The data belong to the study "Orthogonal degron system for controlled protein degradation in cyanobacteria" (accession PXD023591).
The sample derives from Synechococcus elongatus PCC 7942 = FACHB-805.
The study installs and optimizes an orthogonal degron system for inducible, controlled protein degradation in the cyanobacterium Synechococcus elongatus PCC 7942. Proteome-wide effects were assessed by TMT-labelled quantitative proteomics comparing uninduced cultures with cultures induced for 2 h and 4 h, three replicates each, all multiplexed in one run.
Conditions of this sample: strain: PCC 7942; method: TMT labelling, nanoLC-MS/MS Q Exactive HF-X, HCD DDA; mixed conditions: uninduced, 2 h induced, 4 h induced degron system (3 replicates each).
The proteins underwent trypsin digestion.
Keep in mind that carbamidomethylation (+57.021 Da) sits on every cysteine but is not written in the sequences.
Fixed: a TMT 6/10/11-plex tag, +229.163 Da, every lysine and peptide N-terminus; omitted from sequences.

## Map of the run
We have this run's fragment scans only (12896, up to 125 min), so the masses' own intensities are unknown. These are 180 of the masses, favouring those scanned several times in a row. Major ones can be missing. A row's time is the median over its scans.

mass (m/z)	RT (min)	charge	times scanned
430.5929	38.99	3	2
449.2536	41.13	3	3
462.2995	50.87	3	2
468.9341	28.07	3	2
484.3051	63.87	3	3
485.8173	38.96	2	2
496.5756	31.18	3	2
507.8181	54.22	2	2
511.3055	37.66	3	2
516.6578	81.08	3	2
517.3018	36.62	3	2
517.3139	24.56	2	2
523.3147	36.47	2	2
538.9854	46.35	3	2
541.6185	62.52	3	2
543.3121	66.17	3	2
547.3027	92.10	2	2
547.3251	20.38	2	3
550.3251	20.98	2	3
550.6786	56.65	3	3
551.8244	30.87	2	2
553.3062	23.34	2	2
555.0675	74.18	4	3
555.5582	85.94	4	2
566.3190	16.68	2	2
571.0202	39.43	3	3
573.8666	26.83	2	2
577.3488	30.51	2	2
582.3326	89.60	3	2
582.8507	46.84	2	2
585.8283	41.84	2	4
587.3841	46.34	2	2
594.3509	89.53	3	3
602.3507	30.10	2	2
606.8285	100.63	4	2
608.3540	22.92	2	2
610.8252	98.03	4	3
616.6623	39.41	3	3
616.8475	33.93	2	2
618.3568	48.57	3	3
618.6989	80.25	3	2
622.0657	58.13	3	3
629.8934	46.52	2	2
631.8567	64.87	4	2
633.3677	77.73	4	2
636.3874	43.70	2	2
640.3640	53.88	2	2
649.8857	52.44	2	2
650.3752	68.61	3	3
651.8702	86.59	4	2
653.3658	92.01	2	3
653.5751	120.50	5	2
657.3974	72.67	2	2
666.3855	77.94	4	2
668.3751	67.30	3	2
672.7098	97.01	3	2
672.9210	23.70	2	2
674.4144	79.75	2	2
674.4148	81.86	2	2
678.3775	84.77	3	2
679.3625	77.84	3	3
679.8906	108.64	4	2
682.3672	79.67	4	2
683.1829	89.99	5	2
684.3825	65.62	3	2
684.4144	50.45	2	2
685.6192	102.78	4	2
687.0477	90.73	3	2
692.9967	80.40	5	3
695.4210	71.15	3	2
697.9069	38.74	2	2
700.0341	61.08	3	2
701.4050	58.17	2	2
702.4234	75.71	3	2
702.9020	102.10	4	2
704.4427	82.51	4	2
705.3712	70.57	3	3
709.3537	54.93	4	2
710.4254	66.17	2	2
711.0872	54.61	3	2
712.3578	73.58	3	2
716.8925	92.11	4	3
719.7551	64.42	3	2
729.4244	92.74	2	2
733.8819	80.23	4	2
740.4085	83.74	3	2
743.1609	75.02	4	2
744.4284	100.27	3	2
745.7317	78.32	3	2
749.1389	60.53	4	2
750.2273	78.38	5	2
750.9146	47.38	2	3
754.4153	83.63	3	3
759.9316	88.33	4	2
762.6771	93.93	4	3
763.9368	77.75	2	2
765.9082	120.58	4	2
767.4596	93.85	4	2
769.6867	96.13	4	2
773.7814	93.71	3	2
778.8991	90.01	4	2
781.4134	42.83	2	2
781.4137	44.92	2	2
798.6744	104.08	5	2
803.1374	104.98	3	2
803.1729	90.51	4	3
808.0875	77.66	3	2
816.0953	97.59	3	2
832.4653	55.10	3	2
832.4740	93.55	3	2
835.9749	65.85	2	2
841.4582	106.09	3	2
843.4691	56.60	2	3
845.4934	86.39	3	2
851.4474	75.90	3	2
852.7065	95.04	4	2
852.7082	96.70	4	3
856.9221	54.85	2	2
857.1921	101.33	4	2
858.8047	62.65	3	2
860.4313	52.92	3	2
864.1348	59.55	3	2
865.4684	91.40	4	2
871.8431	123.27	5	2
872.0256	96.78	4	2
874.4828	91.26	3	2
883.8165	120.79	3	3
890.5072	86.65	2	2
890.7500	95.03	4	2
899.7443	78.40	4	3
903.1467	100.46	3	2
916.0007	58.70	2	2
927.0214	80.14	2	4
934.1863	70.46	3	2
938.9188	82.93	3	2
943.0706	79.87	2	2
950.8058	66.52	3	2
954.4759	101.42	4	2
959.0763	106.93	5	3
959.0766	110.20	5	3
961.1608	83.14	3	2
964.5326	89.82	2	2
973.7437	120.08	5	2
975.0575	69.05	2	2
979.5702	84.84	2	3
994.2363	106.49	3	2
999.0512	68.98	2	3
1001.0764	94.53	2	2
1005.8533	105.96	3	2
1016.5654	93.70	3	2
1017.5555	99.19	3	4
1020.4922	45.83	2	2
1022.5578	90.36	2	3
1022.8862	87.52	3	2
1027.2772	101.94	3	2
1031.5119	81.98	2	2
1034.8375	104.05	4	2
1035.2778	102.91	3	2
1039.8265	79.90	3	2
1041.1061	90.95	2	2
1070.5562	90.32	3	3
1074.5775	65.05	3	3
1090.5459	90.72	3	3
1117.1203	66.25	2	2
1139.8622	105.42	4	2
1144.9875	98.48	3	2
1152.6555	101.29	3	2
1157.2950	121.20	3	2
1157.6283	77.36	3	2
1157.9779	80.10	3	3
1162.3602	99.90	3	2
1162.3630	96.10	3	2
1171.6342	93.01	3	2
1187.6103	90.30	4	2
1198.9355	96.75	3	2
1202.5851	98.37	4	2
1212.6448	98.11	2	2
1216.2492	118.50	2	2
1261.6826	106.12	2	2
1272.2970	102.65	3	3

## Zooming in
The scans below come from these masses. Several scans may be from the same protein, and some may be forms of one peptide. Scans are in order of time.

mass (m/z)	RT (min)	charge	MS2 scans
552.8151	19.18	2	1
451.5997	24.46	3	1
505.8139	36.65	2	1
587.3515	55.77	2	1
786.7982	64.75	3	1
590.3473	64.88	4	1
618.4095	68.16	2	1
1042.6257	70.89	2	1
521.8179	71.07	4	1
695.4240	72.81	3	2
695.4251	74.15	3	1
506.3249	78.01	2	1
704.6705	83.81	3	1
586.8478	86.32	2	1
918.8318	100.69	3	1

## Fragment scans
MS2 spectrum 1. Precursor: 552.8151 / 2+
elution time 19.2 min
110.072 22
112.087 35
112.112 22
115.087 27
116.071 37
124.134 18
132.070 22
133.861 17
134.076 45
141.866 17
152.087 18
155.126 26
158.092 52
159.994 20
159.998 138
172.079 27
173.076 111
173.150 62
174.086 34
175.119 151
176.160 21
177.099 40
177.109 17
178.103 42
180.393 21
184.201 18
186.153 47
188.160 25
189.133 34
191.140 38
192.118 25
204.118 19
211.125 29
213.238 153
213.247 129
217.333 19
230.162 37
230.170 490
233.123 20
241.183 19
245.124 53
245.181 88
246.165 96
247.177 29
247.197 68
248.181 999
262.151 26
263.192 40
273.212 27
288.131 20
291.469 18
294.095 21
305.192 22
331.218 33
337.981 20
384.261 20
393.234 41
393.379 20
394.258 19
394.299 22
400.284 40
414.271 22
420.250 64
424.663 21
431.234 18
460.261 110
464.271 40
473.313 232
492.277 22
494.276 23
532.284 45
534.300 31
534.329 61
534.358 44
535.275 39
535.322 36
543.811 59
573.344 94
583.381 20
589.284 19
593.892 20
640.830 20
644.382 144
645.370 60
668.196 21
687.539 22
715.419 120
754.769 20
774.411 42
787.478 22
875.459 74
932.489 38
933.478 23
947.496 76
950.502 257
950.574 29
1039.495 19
Assignment: TEIAAQSR
Certainty: confident
Runners-up: -
Source protein: Plastoquinone biosynthesis coenzyme/ Coq4 family protein (Synpcc7942_0304, Q31RI3)
What each peak is:
112.09 immonium R-NH3
158.09 y1-NH3
175.12 y1
230.17 intact tag
245.12 y2-NH3
262.15 y2
331.22 b1
460.26 b2
532.28 y5
543.81 p-H2O^2
573.34 b3
644.38 b4
645.37 y6
715.42 b5
774.41 y7

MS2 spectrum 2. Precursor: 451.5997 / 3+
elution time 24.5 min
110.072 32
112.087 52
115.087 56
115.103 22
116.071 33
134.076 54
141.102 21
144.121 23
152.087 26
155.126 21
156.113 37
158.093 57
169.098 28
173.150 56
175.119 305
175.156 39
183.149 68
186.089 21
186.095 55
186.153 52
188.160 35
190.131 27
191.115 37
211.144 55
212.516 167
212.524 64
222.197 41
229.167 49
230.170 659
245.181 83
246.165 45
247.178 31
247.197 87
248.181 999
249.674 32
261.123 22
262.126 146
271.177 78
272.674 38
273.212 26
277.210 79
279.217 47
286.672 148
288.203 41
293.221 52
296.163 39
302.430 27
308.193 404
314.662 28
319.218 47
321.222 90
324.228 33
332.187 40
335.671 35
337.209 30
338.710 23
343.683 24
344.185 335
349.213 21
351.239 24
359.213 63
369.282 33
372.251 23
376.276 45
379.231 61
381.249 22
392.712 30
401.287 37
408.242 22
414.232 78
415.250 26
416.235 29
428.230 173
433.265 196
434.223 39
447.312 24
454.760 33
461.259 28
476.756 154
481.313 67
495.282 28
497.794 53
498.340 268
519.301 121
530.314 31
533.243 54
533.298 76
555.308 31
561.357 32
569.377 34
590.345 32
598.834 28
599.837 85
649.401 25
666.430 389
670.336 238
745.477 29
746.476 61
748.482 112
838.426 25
Assignment: EGRDPAPILR
Certainty: confident
Runners-up: -
Source protein: Plastoquinone biosynthesis coenzyme/ Coq4 family protein (Synpcc7942_0304, Q31RI3)
What each peak is:
112.09 immonium R-NH3
158.09 y1-NH3
175.12 y1
230.17 intact tag
249.67 y4^2
271.18 y2-NH3
286.67 b3^2
288.20 y2
324.23 int(PIL)
335.67 b4-NH3^2
344.19 b4^2
359.21 b1
392.71 b5^2
401.29 y3
416.24 b2
428.23 b6^2
476.76 b7^2
481.31 y4-NH3
497.79 y9^2
498.34 y4
533.30 b8^2
555.31 b3-NH3
569.38 y5
649.40 y6-NH3
666.43 y6
670.34 b4-NH3
838.43 b6-NH3

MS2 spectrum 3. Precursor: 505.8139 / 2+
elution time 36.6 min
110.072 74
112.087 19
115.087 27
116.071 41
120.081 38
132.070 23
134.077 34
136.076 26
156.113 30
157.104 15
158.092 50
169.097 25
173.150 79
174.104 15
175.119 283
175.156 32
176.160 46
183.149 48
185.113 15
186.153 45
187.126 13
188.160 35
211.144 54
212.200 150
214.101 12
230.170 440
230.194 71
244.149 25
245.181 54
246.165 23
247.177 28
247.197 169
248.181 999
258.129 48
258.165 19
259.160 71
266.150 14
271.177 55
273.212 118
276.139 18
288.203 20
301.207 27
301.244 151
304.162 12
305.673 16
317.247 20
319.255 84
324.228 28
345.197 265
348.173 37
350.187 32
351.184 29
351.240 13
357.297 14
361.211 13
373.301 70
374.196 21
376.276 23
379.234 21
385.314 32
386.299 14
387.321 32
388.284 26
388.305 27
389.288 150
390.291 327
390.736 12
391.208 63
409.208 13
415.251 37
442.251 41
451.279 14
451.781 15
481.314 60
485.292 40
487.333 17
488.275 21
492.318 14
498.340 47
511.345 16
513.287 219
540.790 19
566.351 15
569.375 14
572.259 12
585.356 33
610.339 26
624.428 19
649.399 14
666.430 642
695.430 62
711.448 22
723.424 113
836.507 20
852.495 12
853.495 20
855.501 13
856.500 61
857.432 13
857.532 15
Against scan 2, the neutral mass is about 342.16 Da lighter. The peaks in common include that scan's y1, y2, y4, y5 and y6.
Assignment: DPAPILR
Certainty: confident
Runners-up: -
Source protein: Plastoquinone biosynthesis coenzyme/ Coq4 family protein (Synpcc7942_0304, Q31RI3)
What each peak is:
112.09 immonium R-NH3
158.09 y1-NH3
175.12 y1
230.17 intact tag
266.15 int(PAP)
271.18 y2-NH3
288.20 y2
324.23 int(PIL)
345.20 b1
379.23 int(PAPI)
442.25 b2
481.31 y4-NH3
485.29 a3
492.32 int(PAPIL)
498.34 y4
513.29 b3
569.38 y5
610.34 b4
649.40 y6-NH3
666.43 y6
695.43 a5
723.42 b5
836.51 b6

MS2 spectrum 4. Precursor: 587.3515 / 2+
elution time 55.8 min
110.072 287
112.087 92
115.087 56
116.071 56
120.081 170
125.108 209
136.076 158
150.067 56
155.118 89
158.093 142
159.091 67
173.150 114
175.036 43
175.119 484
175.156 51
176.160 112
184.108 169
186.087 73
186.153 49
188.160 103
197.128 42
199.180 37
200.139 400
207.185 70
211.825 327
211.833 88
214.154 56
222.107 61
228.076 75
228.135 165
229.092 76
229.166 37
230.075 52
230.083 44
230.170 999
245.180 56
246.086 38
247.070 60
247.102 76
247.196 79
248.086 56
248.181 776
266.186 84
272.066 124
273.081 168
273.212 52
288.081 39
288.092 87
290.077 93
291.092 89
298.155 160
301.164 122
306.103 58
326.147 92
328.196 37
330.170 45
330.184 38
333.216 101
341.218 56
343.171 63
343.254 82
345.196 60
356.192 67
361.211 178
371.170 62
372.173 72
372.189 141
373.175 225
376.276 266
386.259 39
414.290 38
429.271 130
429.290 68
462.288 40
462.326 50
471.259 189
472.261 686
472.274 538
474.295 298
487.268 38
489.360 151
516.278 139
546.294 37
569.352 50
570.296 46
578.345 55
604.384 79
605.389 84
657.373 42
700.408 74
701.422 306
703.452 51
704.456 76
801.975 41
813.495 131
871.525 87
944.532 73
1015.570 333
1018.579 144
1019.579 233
Assignment: MLINLGQR
Certainty: fairly confident
Runners-up: -
Source protein: Plastoquinone biosynthesis coenzyme/ Coq4 family protein (Synpcc7942_0304, Q31RI3)
What each peak is:
112.09 immonium R-NH3
158.09 y1-NH3
175.12 y1
230.17 intact tag
333.22 a1
343.17 y3-NH3
361.21 b1
474.30 b2
570.30 y5-NH3
578.35 p-H2O^2
700.41 y6
701.42 b4
813.50 y7
871.53 b6

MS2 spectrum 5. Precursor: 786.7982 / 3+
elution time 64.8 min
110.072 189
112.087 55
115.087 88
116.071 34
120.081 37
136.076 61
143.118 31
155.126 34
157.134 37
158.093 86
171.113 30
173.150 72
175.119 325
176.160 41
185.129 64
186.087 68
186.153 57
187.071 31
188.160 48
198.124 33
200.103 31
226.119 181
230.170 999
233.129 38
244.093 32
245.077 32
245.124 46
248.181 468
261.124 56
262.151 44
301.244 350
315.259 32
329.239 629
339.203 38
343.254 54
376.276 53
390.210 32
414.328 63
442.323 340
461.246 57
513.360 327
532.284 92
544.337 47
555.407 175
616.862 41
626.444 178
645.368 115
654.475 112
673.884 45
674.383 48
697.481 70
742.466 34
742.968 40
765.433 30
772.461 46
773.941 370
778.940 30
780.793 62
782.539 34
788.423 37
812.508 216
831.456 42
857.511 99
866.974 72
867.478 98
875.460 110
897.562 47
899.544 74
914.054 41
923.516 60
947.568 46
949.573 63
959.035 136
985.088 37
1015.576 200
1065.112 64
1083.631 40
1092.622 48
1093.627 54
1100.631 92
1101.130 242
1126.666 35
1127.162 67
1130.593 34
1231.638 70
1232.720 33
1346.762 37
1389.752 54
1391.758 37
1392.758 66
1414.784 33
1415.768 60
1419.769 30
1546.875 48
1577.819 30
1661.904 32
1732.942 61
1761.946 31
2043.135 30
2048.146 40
Relative to scan 1, the neutral mass is about 1253.76 Da heavier. The peaks in common include that scan's y1, y2, y5 and y6.
Assignment: VIAIADSLNKTEIAAQSR
Certainty: confident
Runners-up: -
Source protein: Plastoquinone biosynthesis coenzyme/ Coq4 family protein (Synpcc7942_0304, Q31RI3)
What each peak is:
112.09 immonium R-NH3
157.13 int(IA-CO)
158.09 y1-NH3
175.12 y1
185.13 int(IA)
187.07 int(AD)
200.10 int(AQ)
230.17 intact tag
245.12 y2-NH3
262.15 y2
301.24 a1
329.24 b1
390.21 y3
414.33 a2
442.32 b2
461.25 y4
513.36 b3
532.28 y5
616.86 y9^2
626.44 b4
645.37 y6
673.88 y10^2
674.38 y10^2 M+1
697.48 b5
742.47 b10^2
742.97 b10^2 M+1
765.43 y12-NH3^2
773.94 y12^2
780.79 p-H2O^3
812.51 b6
831.46 y13^2
857.51 b12^2
866.97 y14^2
867.48 y14^2 M+1
875.46 y8
899.54 b7
914.05 b13^2
923.52 y15^2
949.57 b14^2
959.04 y16^2
985.09 b15^2
1015.58 y17^2
1083.63 b17-H2O^2
1126.67 b9
1232.72 y9
1346.76 y10
1546.88 y12
1661.90 y13
1732.94 y14

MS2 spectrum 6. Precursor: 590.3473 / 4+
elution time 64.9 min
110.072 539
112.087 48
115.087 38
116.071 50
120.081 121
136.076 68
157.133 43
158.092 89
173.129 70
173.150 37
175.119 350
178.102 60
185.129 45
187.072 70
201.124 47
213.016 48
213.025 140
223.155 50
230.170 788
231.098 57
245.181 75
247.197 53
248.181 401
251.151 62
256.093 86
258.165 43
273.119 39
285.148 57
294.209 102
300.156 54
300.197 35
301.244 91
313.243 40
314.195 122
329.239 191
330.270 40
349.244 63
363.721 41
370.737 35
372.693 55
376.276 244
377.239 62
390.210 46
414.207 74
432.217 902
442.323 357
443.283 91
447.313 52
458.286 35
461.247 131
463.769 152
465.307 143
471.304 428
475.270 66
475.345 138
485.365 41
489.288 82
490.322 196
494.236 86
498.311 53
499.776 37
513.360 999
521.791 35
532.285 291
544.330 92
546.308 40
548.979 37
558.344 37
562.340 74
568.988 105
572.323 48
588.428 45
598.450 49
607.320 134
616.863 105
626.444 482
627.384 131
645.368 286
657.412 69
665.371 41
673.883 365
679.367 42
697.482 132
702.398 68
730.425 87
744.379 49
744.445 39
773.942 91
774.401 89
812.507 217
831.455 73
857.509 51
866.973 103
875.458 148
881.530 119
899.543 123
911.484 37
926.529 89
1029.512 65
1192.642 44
Same neutral mass as scan 5, in a different charge state and at about the same time. The peaks in common include that scan's y5, y6, y8, y9^2, y10^2, y12^2, y13^2 and y14^2.
Assignment: VIAIADSLNKTEIAAQSR
Certainty: confident
Runners-up: -
Source protein: Plastoquinone biosynthesis coenzyme/ Coq4 family protein (Synpcc7942_0304, Q31RI3)
What each peak is:
112.09 immonium R-NH3
158.09 y1-NH3
175.12 y1
230.17 intact tag
300.16 int(IAD)
301.24 a1
329.24 b1
390.21 y3
442.32 b2
461.25 y4
485.37 a3
513.36 b3
532.29 y5
598.45 a4
616.86 y9^2
626.44 b4
645.37 y6
665.37 y10-NH3^2
673.88 y10^2
697.48 b5
702.40 int(NKTE)
730.43 y11^2
773.94 y12^2
812.51 b6
831.46 y13^2
857.51 b12^2
866.97 y14^2
875.46 y8
881.53 b7-H2O
899.54 b7

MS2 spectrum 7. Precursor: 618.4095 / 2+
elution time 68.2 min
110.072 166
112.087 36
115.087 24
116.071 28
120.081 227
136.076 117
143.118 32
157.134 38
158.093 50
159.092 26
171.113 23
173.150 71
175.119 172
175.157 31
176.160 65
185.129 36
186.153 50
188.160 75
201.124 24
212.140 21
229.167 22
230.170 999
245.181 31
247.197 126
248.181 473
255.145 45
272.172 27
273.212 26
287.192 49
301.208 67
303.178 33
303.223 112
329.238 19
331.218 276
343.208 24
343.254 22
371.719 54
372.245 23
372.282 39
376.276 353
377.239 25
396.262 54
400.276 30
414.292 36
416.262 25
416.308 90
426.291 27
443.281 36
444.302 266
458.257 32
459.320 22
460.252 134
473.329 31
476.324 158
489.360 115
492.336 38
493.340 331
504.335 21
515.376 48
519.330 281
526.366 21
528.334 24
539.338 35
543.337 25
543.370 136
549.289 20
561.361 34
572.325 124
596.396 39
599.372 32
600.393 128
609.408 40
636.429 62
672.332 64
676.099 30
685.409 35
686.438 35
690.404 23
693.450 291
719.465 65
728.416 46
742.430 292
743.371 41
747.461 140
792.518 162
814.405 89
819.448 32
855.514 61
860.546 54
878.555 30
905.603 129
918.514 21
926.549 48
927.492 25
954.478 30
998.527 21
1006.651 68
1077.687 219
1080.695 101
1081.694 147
Assignment: TLVGFLK
Certainty: confident
Runners-up: -
Source protein: Plastoquinone biosynthesis coenzyme/ Coq4 family protein (Synpcc7942_0304, Q31RI3)
What each peak is:
120.08 immonium F
230.17 intact tag
303.22 a1
331.22 b1
376.28 y1
416.31 a2
426.29 b2-H2O
444.30 b2
489.36 y2
515.38 a3
543.37 b3
600.39 b4
609.41 p-H2O^2
636.43 y3
693.45 y4
719.47 a5
747.46 b5
792.52 y5
860.55 b6
905.60 y6
Probable co-eluting peptide: AAAELGLAIAAPDTSPR, charge 3, m/z 618.35; its peaks: y1 175.12, y2 272.17, b2 372.25, b3 443.28, y4 460.25, b4 572.33, y6 672.33, b5 685.41, b6 742.43, y7 743.37, y8 814.41, b7 855.51, b8 926.55, y9 927.49, y10 998.53

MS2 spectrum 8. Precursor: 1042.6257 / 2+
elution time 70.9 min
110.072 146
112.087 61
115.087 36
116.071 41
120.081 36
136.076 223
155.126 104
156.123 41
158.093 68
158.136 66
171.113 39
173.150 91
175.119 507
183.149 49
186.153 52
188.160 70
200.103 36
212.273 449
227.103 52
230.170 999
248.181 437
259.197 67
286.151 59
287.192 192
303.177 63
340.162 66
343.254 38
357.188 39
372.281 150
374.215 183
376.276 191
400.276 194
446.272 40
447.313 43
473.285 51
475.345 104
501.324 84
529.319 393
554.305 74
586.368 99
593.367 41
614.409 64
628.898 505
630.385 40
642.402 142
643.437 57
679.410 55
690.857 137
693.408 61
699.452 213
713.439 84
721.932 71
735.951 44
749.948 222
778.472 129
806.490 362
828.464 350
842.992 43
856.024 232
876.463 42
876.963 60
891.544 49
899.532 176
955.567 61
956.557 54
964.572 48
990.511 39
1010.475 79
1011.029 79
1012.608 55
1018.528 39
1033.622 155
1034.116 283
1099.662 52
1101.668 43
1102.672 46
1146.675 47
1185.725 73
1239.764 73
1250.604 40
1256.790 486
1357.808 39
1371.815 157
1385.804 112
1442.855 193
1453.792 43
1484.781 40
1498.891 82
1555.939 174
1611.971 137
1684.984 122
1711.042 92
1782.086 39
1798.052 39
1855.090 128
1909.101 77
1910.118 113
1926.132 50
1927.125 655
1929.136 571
Assignment: GIELADKAELLVAQR
Certainty: confident
Runners-up: -
Source protein: Plastoquinone biosynthesis coenzyme/ Coq4 family protein (Synpcc7942_0304, Q31RI3)
What each peak is:
112.09 immonium R-NH3
158.09 y1-NH3
171.11 int(VA)
175.12 y1
200.10 int(AQ)
230.17 intact tag
259.20 a1
286.15 y2-NH3
287.19 b1
303.18 y2
357.19 y3-NH3
372.28 a2
374.22 y3
400.28 b2
473.29 y4
501.32 a3
529.32 b3
586.37 y5
593.37 b7^2
614.41 a4
628.90 y9^2
642.40 b4
693.41 b9^2
699.45 y6
713.44 b5
721.93 y11^2
749.95 b10^2
778.47 y12^2
806.49 b11^2
828.46 b6
842.99 y13^2
856.02 b12^2
891.54 b13^2
899.53 y8
955.57 b14^2
1033.62 p-H2O^2
1034.12 p-NH3^2
1185.73 b7
1239.76 y9-NH3
1256.79 y9
1357.81 a9
1371.82 y10
1385.80 b9
1442.86 y11
1498.89 b10
1555.94 y12
1611.97 b11
1684.98 y13
1711.04 b12
1782.09 b13
1798.05 y14

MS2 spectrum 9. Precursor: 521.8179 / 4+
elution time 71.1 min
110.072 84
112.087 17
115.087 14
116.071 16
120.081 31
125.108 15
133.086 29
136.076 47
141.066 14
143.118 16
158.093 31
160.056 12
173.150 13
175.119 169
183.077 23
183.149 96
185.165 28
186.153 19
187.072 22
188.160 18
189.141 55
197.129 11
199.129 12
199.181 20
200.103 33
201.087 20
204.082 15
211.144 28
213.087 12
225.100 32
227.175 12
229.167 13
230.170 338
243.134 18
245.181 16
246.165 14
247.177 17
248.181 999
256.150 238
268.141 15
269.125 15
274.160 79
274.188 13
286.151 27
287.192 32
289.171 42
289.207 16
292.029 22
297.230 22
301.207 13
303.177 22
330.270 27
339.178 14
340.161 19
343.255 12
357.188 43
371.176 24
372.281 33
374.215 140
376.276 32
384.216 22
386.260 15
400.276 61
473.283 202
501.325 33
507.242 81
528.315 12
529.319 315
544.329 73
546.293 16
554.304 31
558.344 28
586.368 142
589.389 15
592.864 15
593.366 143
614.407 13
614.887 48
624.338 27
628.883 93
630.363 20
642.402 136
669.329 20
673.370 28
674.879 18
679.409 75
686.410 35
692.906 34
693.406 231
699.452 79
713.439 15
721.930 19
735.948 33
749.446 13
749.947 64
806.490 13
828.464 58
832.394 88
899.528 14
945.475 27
Same neutral mass as scan 8, in a different charge state and at about the same time. The peaks in common include that scan's y1, y2, y3, y4, y5, y6, y8 and y11^2.
Assignment: GIELADKAELLVAQR
Certainty: confident
Runners-up: -
Source protein: Plastoquinone biosynthesis coenzyme/ Coq4 family protein (Synpcc7942_0304, Q31RI3)
What each peak is:
112.09 immonium R-NH3
158.09 y1-NH3
175.12 y1
230.17 intact tag
286.15 y2-NH3
287.19 b1
303.18 y2
357.19 y3-NH3
372.28 a2
374.22 y3
400.28 b2
473.28 y4
501.33 a3
529.32 b3
544.33 int(ADK)
558.34 int(KAE)
586.37 y5
593.37 b7^2
614.41 a4
628.88 b8^2
642.40 b4
673.37 int(DKAE)
686.41 y10^2
693.41 b9^2
699.45 y6
713.44 b5
721.93 y11^2
749.95 b10^2
806.49 b11^2
828.46 b6
899.53 y8

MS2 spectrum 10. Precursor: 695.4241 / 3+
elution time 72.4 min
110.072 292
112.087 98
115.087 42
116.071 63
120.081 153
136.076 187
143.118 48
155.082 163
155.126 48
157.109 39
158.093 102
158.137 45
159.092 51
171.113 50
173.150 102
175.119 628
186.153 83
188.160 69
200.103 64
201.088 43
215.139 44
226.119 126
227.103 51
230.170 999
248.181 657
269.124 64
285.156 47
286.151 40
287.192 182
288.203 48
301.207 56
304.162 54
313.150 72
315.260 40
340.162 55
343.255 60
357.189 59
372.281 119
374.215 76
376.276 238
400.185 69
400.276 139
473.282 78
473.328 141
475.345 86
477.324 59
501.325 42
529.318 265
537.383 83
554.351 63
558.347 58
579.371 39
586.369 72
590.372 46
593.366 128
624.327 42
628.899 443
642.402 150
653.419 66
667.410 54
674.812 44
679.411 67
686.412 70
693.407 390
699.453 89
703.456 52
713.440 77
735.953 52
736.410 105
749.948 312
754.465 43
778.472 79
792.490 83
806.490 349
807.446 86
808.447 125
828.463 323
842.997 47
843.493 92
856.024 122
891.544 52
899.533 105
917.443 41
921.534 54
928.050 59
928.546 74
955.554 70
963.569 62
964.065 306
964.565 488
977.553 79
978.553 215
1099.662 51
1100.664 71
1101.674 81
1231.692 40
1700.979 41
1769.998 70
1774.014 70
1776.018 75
Same neutral mass as scan 9, in a different charge state. Shared peaks include that scan's b11^2, y1, y3, y4, y5, y6, y8 and y10^2.
Assignment: GIELADKAELLVAQR
Certainty: confident
Runners-up: -
Source protein: Plastoquinone biosynthesis coenzyme/ Coq4 family protein (Synpcc7942_0304, Q31RI3)
What each peak is:
112.09 immonium R-NH3
157.11 y1-H2O
158.09 y1-NH3
175.12 y1
230.17 intact tag
286.15 y2-NH3
287.19 b1
357.19 y3-NH3
372.28 a2
374.22 y3
400.28 b2
473.28 y4
501.33 a3
529.32 b3
558.35 int(KAE)
586.37 y5
593.37 b7^2
628.90 y9^2
642.40 b4
686.41 y10^2
693.41 b9^2
699.45 y6
713.44 b5
749.95 b10^2
778.47 y12^2
806.49 b11^2
828.46 b6
843.00 y13^2
843.49 y13^2 M+1
856.02 b12^2
891.54 b13^2
899.53 y8

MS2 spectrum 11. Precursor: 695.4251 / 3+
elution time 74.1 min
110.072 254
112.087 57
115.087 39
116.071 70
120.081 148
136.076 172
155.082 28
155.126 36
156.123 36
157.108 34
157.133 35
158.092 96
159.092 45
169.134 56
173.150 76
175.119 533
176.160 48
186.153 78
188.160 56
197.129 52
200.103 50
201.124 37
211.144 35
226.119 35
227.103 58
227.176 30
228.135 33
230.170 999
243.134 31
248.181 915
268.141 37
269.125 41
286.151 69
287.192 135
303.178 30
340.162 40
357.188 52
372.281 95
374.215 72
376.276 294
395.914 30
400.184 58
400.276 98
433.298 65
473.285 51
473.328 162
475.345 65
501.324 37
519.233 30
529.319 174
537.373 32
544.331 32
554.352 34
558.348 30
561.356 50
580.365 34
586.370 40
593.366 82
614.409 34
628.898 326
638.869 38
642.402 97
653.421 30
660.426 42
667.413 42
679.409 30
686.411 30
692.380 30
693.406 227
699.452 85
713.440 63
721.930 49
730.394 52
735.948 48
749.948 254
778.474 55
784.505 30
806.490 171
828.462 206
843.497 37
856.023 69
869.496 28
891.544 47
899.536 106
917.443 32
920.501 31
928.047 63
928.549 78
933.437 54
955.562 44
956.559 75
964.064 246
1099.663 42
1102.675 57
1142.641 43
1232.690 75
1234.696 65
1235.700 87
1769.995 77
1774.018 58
Same precursor as scan 10, but 2 min later. The peaks in common include scan 10's y3, y4, y5, y6, y8, y9^2, y10^2 and y12^2.
Assignment: GIELADKAELLVAQR
Certainty: confident
Runners-up: -
Source protein: Plastoquinone biosynthesis coenzyme/ Coq4 family protein (Synpcc7942_0304, Q31RI3)
What each peak is:
112.09 immonium R-NH3
157.11 y1-H2O
158.09 y1-NH3
175.12 y1
230.17 intact tag
286.15 y2-NH3
287.19 b1
303.18 y2
357.19 y3-NH3
372.28 a2
374.22 y3
400.28 b2
473.29 y4
501.32 a3
529.32 b3
544.33 int(ADK)
558.35 int(KAE)
586.37 y5
593.37 b7^2
614.41 a4
628.90 y9^2
642.40 b4
686.41 y10^2
693.41 b9^2
699.45 y6
713.44 b5
721.93 y11^2
749.95 b10^2
778.47 y12^2
806.49 b11^2
828.46 b6
856.02 b12^2
891.54 b13^2
899.54 y8

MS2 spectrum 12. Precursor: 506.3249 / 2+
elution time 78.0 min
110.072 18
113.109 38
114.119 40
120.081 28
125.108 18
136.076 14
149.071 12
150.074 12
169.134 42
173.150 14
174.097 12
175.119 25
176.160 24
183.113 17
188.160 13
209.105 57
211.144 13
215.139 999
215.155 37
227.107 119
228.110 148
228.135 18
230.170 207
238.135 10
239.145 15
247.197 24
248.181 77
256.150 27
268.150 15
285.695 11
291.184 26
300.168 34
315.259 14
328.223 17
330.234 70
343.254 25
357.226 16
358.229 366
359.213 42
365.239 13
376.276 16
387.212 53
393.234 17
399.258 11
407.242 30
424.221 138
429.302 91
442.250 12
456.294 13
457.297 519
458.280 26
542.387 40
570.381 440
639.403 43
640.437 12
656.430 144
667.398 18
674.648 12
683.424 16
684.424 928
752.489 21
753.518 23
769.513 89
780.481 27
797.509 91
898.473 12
Assignment: QVLNLPV
Certainty: fairly confident
Runners-up: -
Source protein: Plastoquinone biosynthesis coenzyme/ Coq4 family protein (Synpcc7942_0304, Q31RI3)
What each peak is:
211.14 int(LP)
215.14 y2
228.14 int(LN)
230.17 intact tag
328.22 y3
330.23 a1
358.23 b1
429.30 a2
457.30 b2
542.39 a3
570.38 b3
656.43 a4
667.40 b4-NH3
684.42 b4
769.51 a5
780.48 b5-NH3
797.51 b5

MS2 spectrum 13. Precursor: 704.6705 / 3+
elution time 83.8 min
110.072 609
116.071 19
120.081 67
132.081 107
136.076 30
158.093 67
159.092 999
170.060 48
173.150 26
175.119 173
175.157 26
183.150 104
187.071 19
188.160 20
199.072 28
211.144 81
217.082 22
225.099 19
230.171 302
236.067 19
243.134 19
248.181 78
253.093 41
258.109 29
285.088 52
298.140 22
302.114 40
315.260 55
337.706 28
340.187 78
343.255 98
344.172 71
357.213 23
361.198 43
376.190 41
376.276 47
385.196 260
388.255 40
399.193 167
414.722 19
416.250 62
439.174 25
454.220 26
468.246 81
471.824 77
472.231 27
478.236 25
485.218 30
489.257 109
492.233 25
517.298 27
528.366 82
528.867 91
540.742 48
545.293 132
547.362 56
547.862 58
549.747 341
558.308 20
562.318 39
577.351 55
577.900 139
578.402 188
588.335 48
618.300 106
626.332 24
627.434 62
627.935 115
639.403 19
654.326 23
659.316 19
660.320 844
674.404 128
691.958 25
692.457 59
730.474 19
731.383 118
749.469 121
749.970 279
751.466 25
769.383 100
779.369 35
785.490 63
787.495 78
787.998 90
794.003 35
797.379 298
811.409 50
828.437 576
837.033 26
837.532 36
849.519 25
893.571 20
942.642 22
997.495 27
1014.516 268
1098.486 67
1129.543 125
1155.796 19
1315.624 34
Assignment: WEDHWDWPLEQWR
Certainty: confident
Runners-up: -
Source protein: Plastoquinone biosynthesis coenzyme/ Coq4 family protein (Synpcc7942_0304, Q31RI3)
What each peak is:
110.07 immonium H
158.09 y1-NH3
159.09 immonium W
175.12 y1
183.15 int(PL-CO)
211.14 int(PL)
225.10 int(DH-CO)
230.17 intact tag
243.13 int(LE)
253.09 int(DH)
258.11 int(EQ)
302.11 int(WD)
340.19 int(PLE)
344.17 y2-NH3
361.20 y2
388.26 a1
399.19 b4^2
414.72 y6^2
416.25 b1
439.17 int(DHW)
468.25 int(PLEQ)
472.23 y3-NH3
489.26 y3
492.23 b5^2
517.30 a2
540.74 b6-H2O^2
545.29 b2
549.75 b6^2
618.30 y4
654.33 int(PLEQW)
660.32 b3
731.38 y5
769.38 a4
779.37 b4-H2O
797.38 b4
811.41 y6-NH3
828.44 y6
997.50 y7-NH3
1014.52 y7
1098.49 b6
1129.54 y8
1315.62 y9

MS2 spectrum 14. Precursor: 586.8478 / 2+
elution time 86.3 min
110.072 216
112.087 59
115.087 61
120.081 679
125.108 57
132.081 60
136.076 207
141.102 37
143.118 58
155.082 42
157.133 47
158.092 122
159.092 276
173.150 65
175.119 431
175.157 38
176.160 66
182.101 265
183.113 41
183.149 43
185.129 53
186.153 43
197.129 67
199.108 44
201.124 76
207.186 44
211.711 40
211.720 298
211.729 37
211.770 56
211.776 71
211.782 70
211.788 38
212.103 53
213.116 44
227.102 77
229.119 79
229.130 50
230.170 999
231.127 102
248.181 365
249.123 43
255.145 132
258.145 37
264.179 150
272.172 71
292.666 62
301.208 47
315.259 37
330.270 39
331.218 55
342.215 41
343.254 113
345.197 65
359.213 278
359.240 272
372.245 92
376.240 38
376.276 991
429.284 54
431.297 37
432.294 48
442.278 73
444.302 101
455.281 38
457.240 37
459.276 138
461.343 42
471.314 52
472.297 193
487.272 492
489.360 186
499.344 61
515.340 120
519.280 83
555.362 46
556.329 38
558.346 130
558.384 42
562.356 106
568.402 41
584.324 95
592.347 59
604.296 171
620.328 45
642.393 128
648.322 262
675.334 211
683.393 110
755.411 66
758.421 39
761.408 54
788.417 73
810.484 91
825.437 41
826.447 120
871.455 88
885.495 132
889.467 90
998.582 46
Assignment: ELADRAIR
Certainty: leaning
Runners-up: -
Source protein: CO2 hydration protein (chpX, Q8VPV3), if the peptide is right
What each peak is:
112.09 immonium R-NH3
158.09 y1-NH3
175.12 y1
230.17 intact tag
331.22 a1
342.22 y3-NH3
359.21 b1
359.24 y3
444.30 a2
472.30 b2
515.34 y4
683.39 y6-H2O
885.50 b6
998.58 b7

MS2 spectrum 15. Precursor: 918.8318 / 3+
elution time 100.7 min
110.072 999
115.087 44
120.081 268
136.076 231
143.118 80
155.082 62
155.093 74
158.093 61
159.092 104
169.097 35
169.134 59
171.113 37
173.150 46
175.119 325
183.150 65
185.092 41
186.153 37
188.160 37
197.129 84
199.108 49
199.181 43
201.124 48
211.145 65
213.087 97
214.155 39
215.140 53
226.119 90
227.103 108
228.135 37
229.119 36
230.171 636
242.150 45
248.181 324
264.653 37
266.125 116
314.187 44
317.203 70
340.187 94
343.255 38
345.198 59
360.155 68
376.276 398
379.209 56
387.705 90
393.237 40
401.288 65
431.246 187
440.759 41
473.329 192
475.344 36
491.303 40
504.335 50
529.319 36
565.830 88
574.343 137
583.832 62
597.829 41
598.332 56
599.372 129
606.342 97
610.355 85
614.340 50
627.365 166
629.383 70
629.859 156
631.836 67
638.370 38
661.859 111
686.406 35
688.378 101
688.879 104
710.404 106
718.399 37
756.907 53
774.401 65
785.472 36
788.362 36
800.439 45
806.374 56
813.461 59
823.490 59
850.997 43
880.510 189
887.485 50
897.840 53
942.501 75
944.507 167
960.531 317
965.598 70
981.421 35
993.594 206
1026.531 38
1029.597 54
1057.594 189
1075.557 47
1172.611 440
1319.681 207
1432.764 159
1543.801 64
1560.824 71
Assignment: SNPVM[Oxidation]LGLHQLFPDFWPELIR
Certainty: confident
Runners-up: -
Source protein: CO2 hydration protein (chpX, Q8VPV3)
What each peak is:
110.07 immonium H
120.08 immonium F
143.12 int(LG-CO)
158.09 y1-NH3
159.09 immonium W
169.13 int(PV-CO)
171.11 int(LG)
175.12 y1
185.09 int(PD-CO)
197.13 int(PV)
199.11 int(PE-CO)
213.09 int(PD)
214.16 int(QL-CO)
227.10 int(PE)
230.17 intact tag
242.15 int(QL)
266.13 int(HQ)
317.20 b1
340.19 int(PEL)
360.16 int(FPD)
379.21 int(LHQ)
401.29 y3
431.25 b2
597.83 b9^2
598.33 b9^2 M+1
599.37 a4
610.36 y5-NH3
627.37 b4
661.86 b10^2
710.40 b5-CH4SO
718.40 b11^2
774.40 b5
813.46 y6
823.49 b6-CH4SO
880.51 b7-CH4SO
887.49 b6
944.51 b7
960.53 y7
993.59 b8-CH4SO
1029.60 a8
1057.59 b8
1075.56 y8
1172.61 y9
1319.68 y10
1432.76 y11
1543.80 y12-NH3
1560.82 y12

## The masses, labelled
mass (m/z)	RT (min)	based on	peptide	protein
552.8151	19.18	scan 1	TEIAAQSR	Plastoquinone biosynthesis coenzyme/ Coq4 family protein (Q31RI3)
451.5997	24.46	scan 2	EGRDPAPILR	Plastoquinone biosynthesis coenzyme/ Coq4 family protein (Q31RI3)
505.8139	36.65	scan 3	DPAPILR	Plastoquinone biosynthesis coenzyme/ Coq4 family protein (Q31RI3)
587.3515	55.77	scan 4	MLINLGQR	Plastoquinone biosynthesis coenzyme/ Coq4 family protein (Q31RI3)
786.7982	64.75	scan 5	VIAIADSLNKTEIAAQSR	Plastoquinone biosynthesis coenzyme/ Coq4 family protein (Q31RI3)
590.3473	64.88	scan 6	VIAIADSLNKTEIAAQSR	Plastoquinone biosynthesis coenzyme/ Coq4 family protein (Q31RI3)
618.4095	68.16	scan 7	TLVGFLK	Plastoquinone biosynthesis coenzyme/ Coq4 family protein (Q31RI3)
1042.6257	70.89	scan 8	GIELADKAELLVAQR	Plastoquinone biosynthesis coenzyme/ Coq4 family protein (Q31RI3)
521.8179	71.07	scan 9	GIELADKAELLVAQR	Plastoquinone biosynthesis coenzyme/ Coq4 family protein (Q31RI3)
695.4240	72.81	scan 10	GIELADKAELLVAQR	Plastoquinone biosynthesis coenzyme/ Coq4 family protein (Q31RI3)
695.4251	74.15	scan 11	GIELADKAELLVAQR	Plastoquinone biosynthesis coenzyme/ Coq4 family protein (Q31RI3)
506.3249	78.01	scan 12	QVLNLPV	Plastoquinone biosynthesis coenzyme/ Coq4 family protein (Q31RI3)
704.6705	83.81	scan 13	WEDHWDWPLEQWR	Plastoquinone biosynthesis coenzyme/ Coq4 family protein (Q31RI3)
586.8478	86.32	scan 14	ELADRAIR (uncertain)	chpX, if the peptide is right
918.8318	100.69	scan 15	SNPVM[Oxidation]LGLHQLFPDFWPELIR	chpX

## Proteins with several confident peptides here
- Scans 1, 2, 3, 4, 5, 6, 7, 8, 9, 10, 11, 12 and 13: 9 peptides of Plastoquinone biosynthesis coenzyme/ Coq4 family protein (Synpcc7942_0304, Q31RI3). These scans cover residues 1-8, 14-20, 30-47, 167-176 and 181-215 of its 215 residues.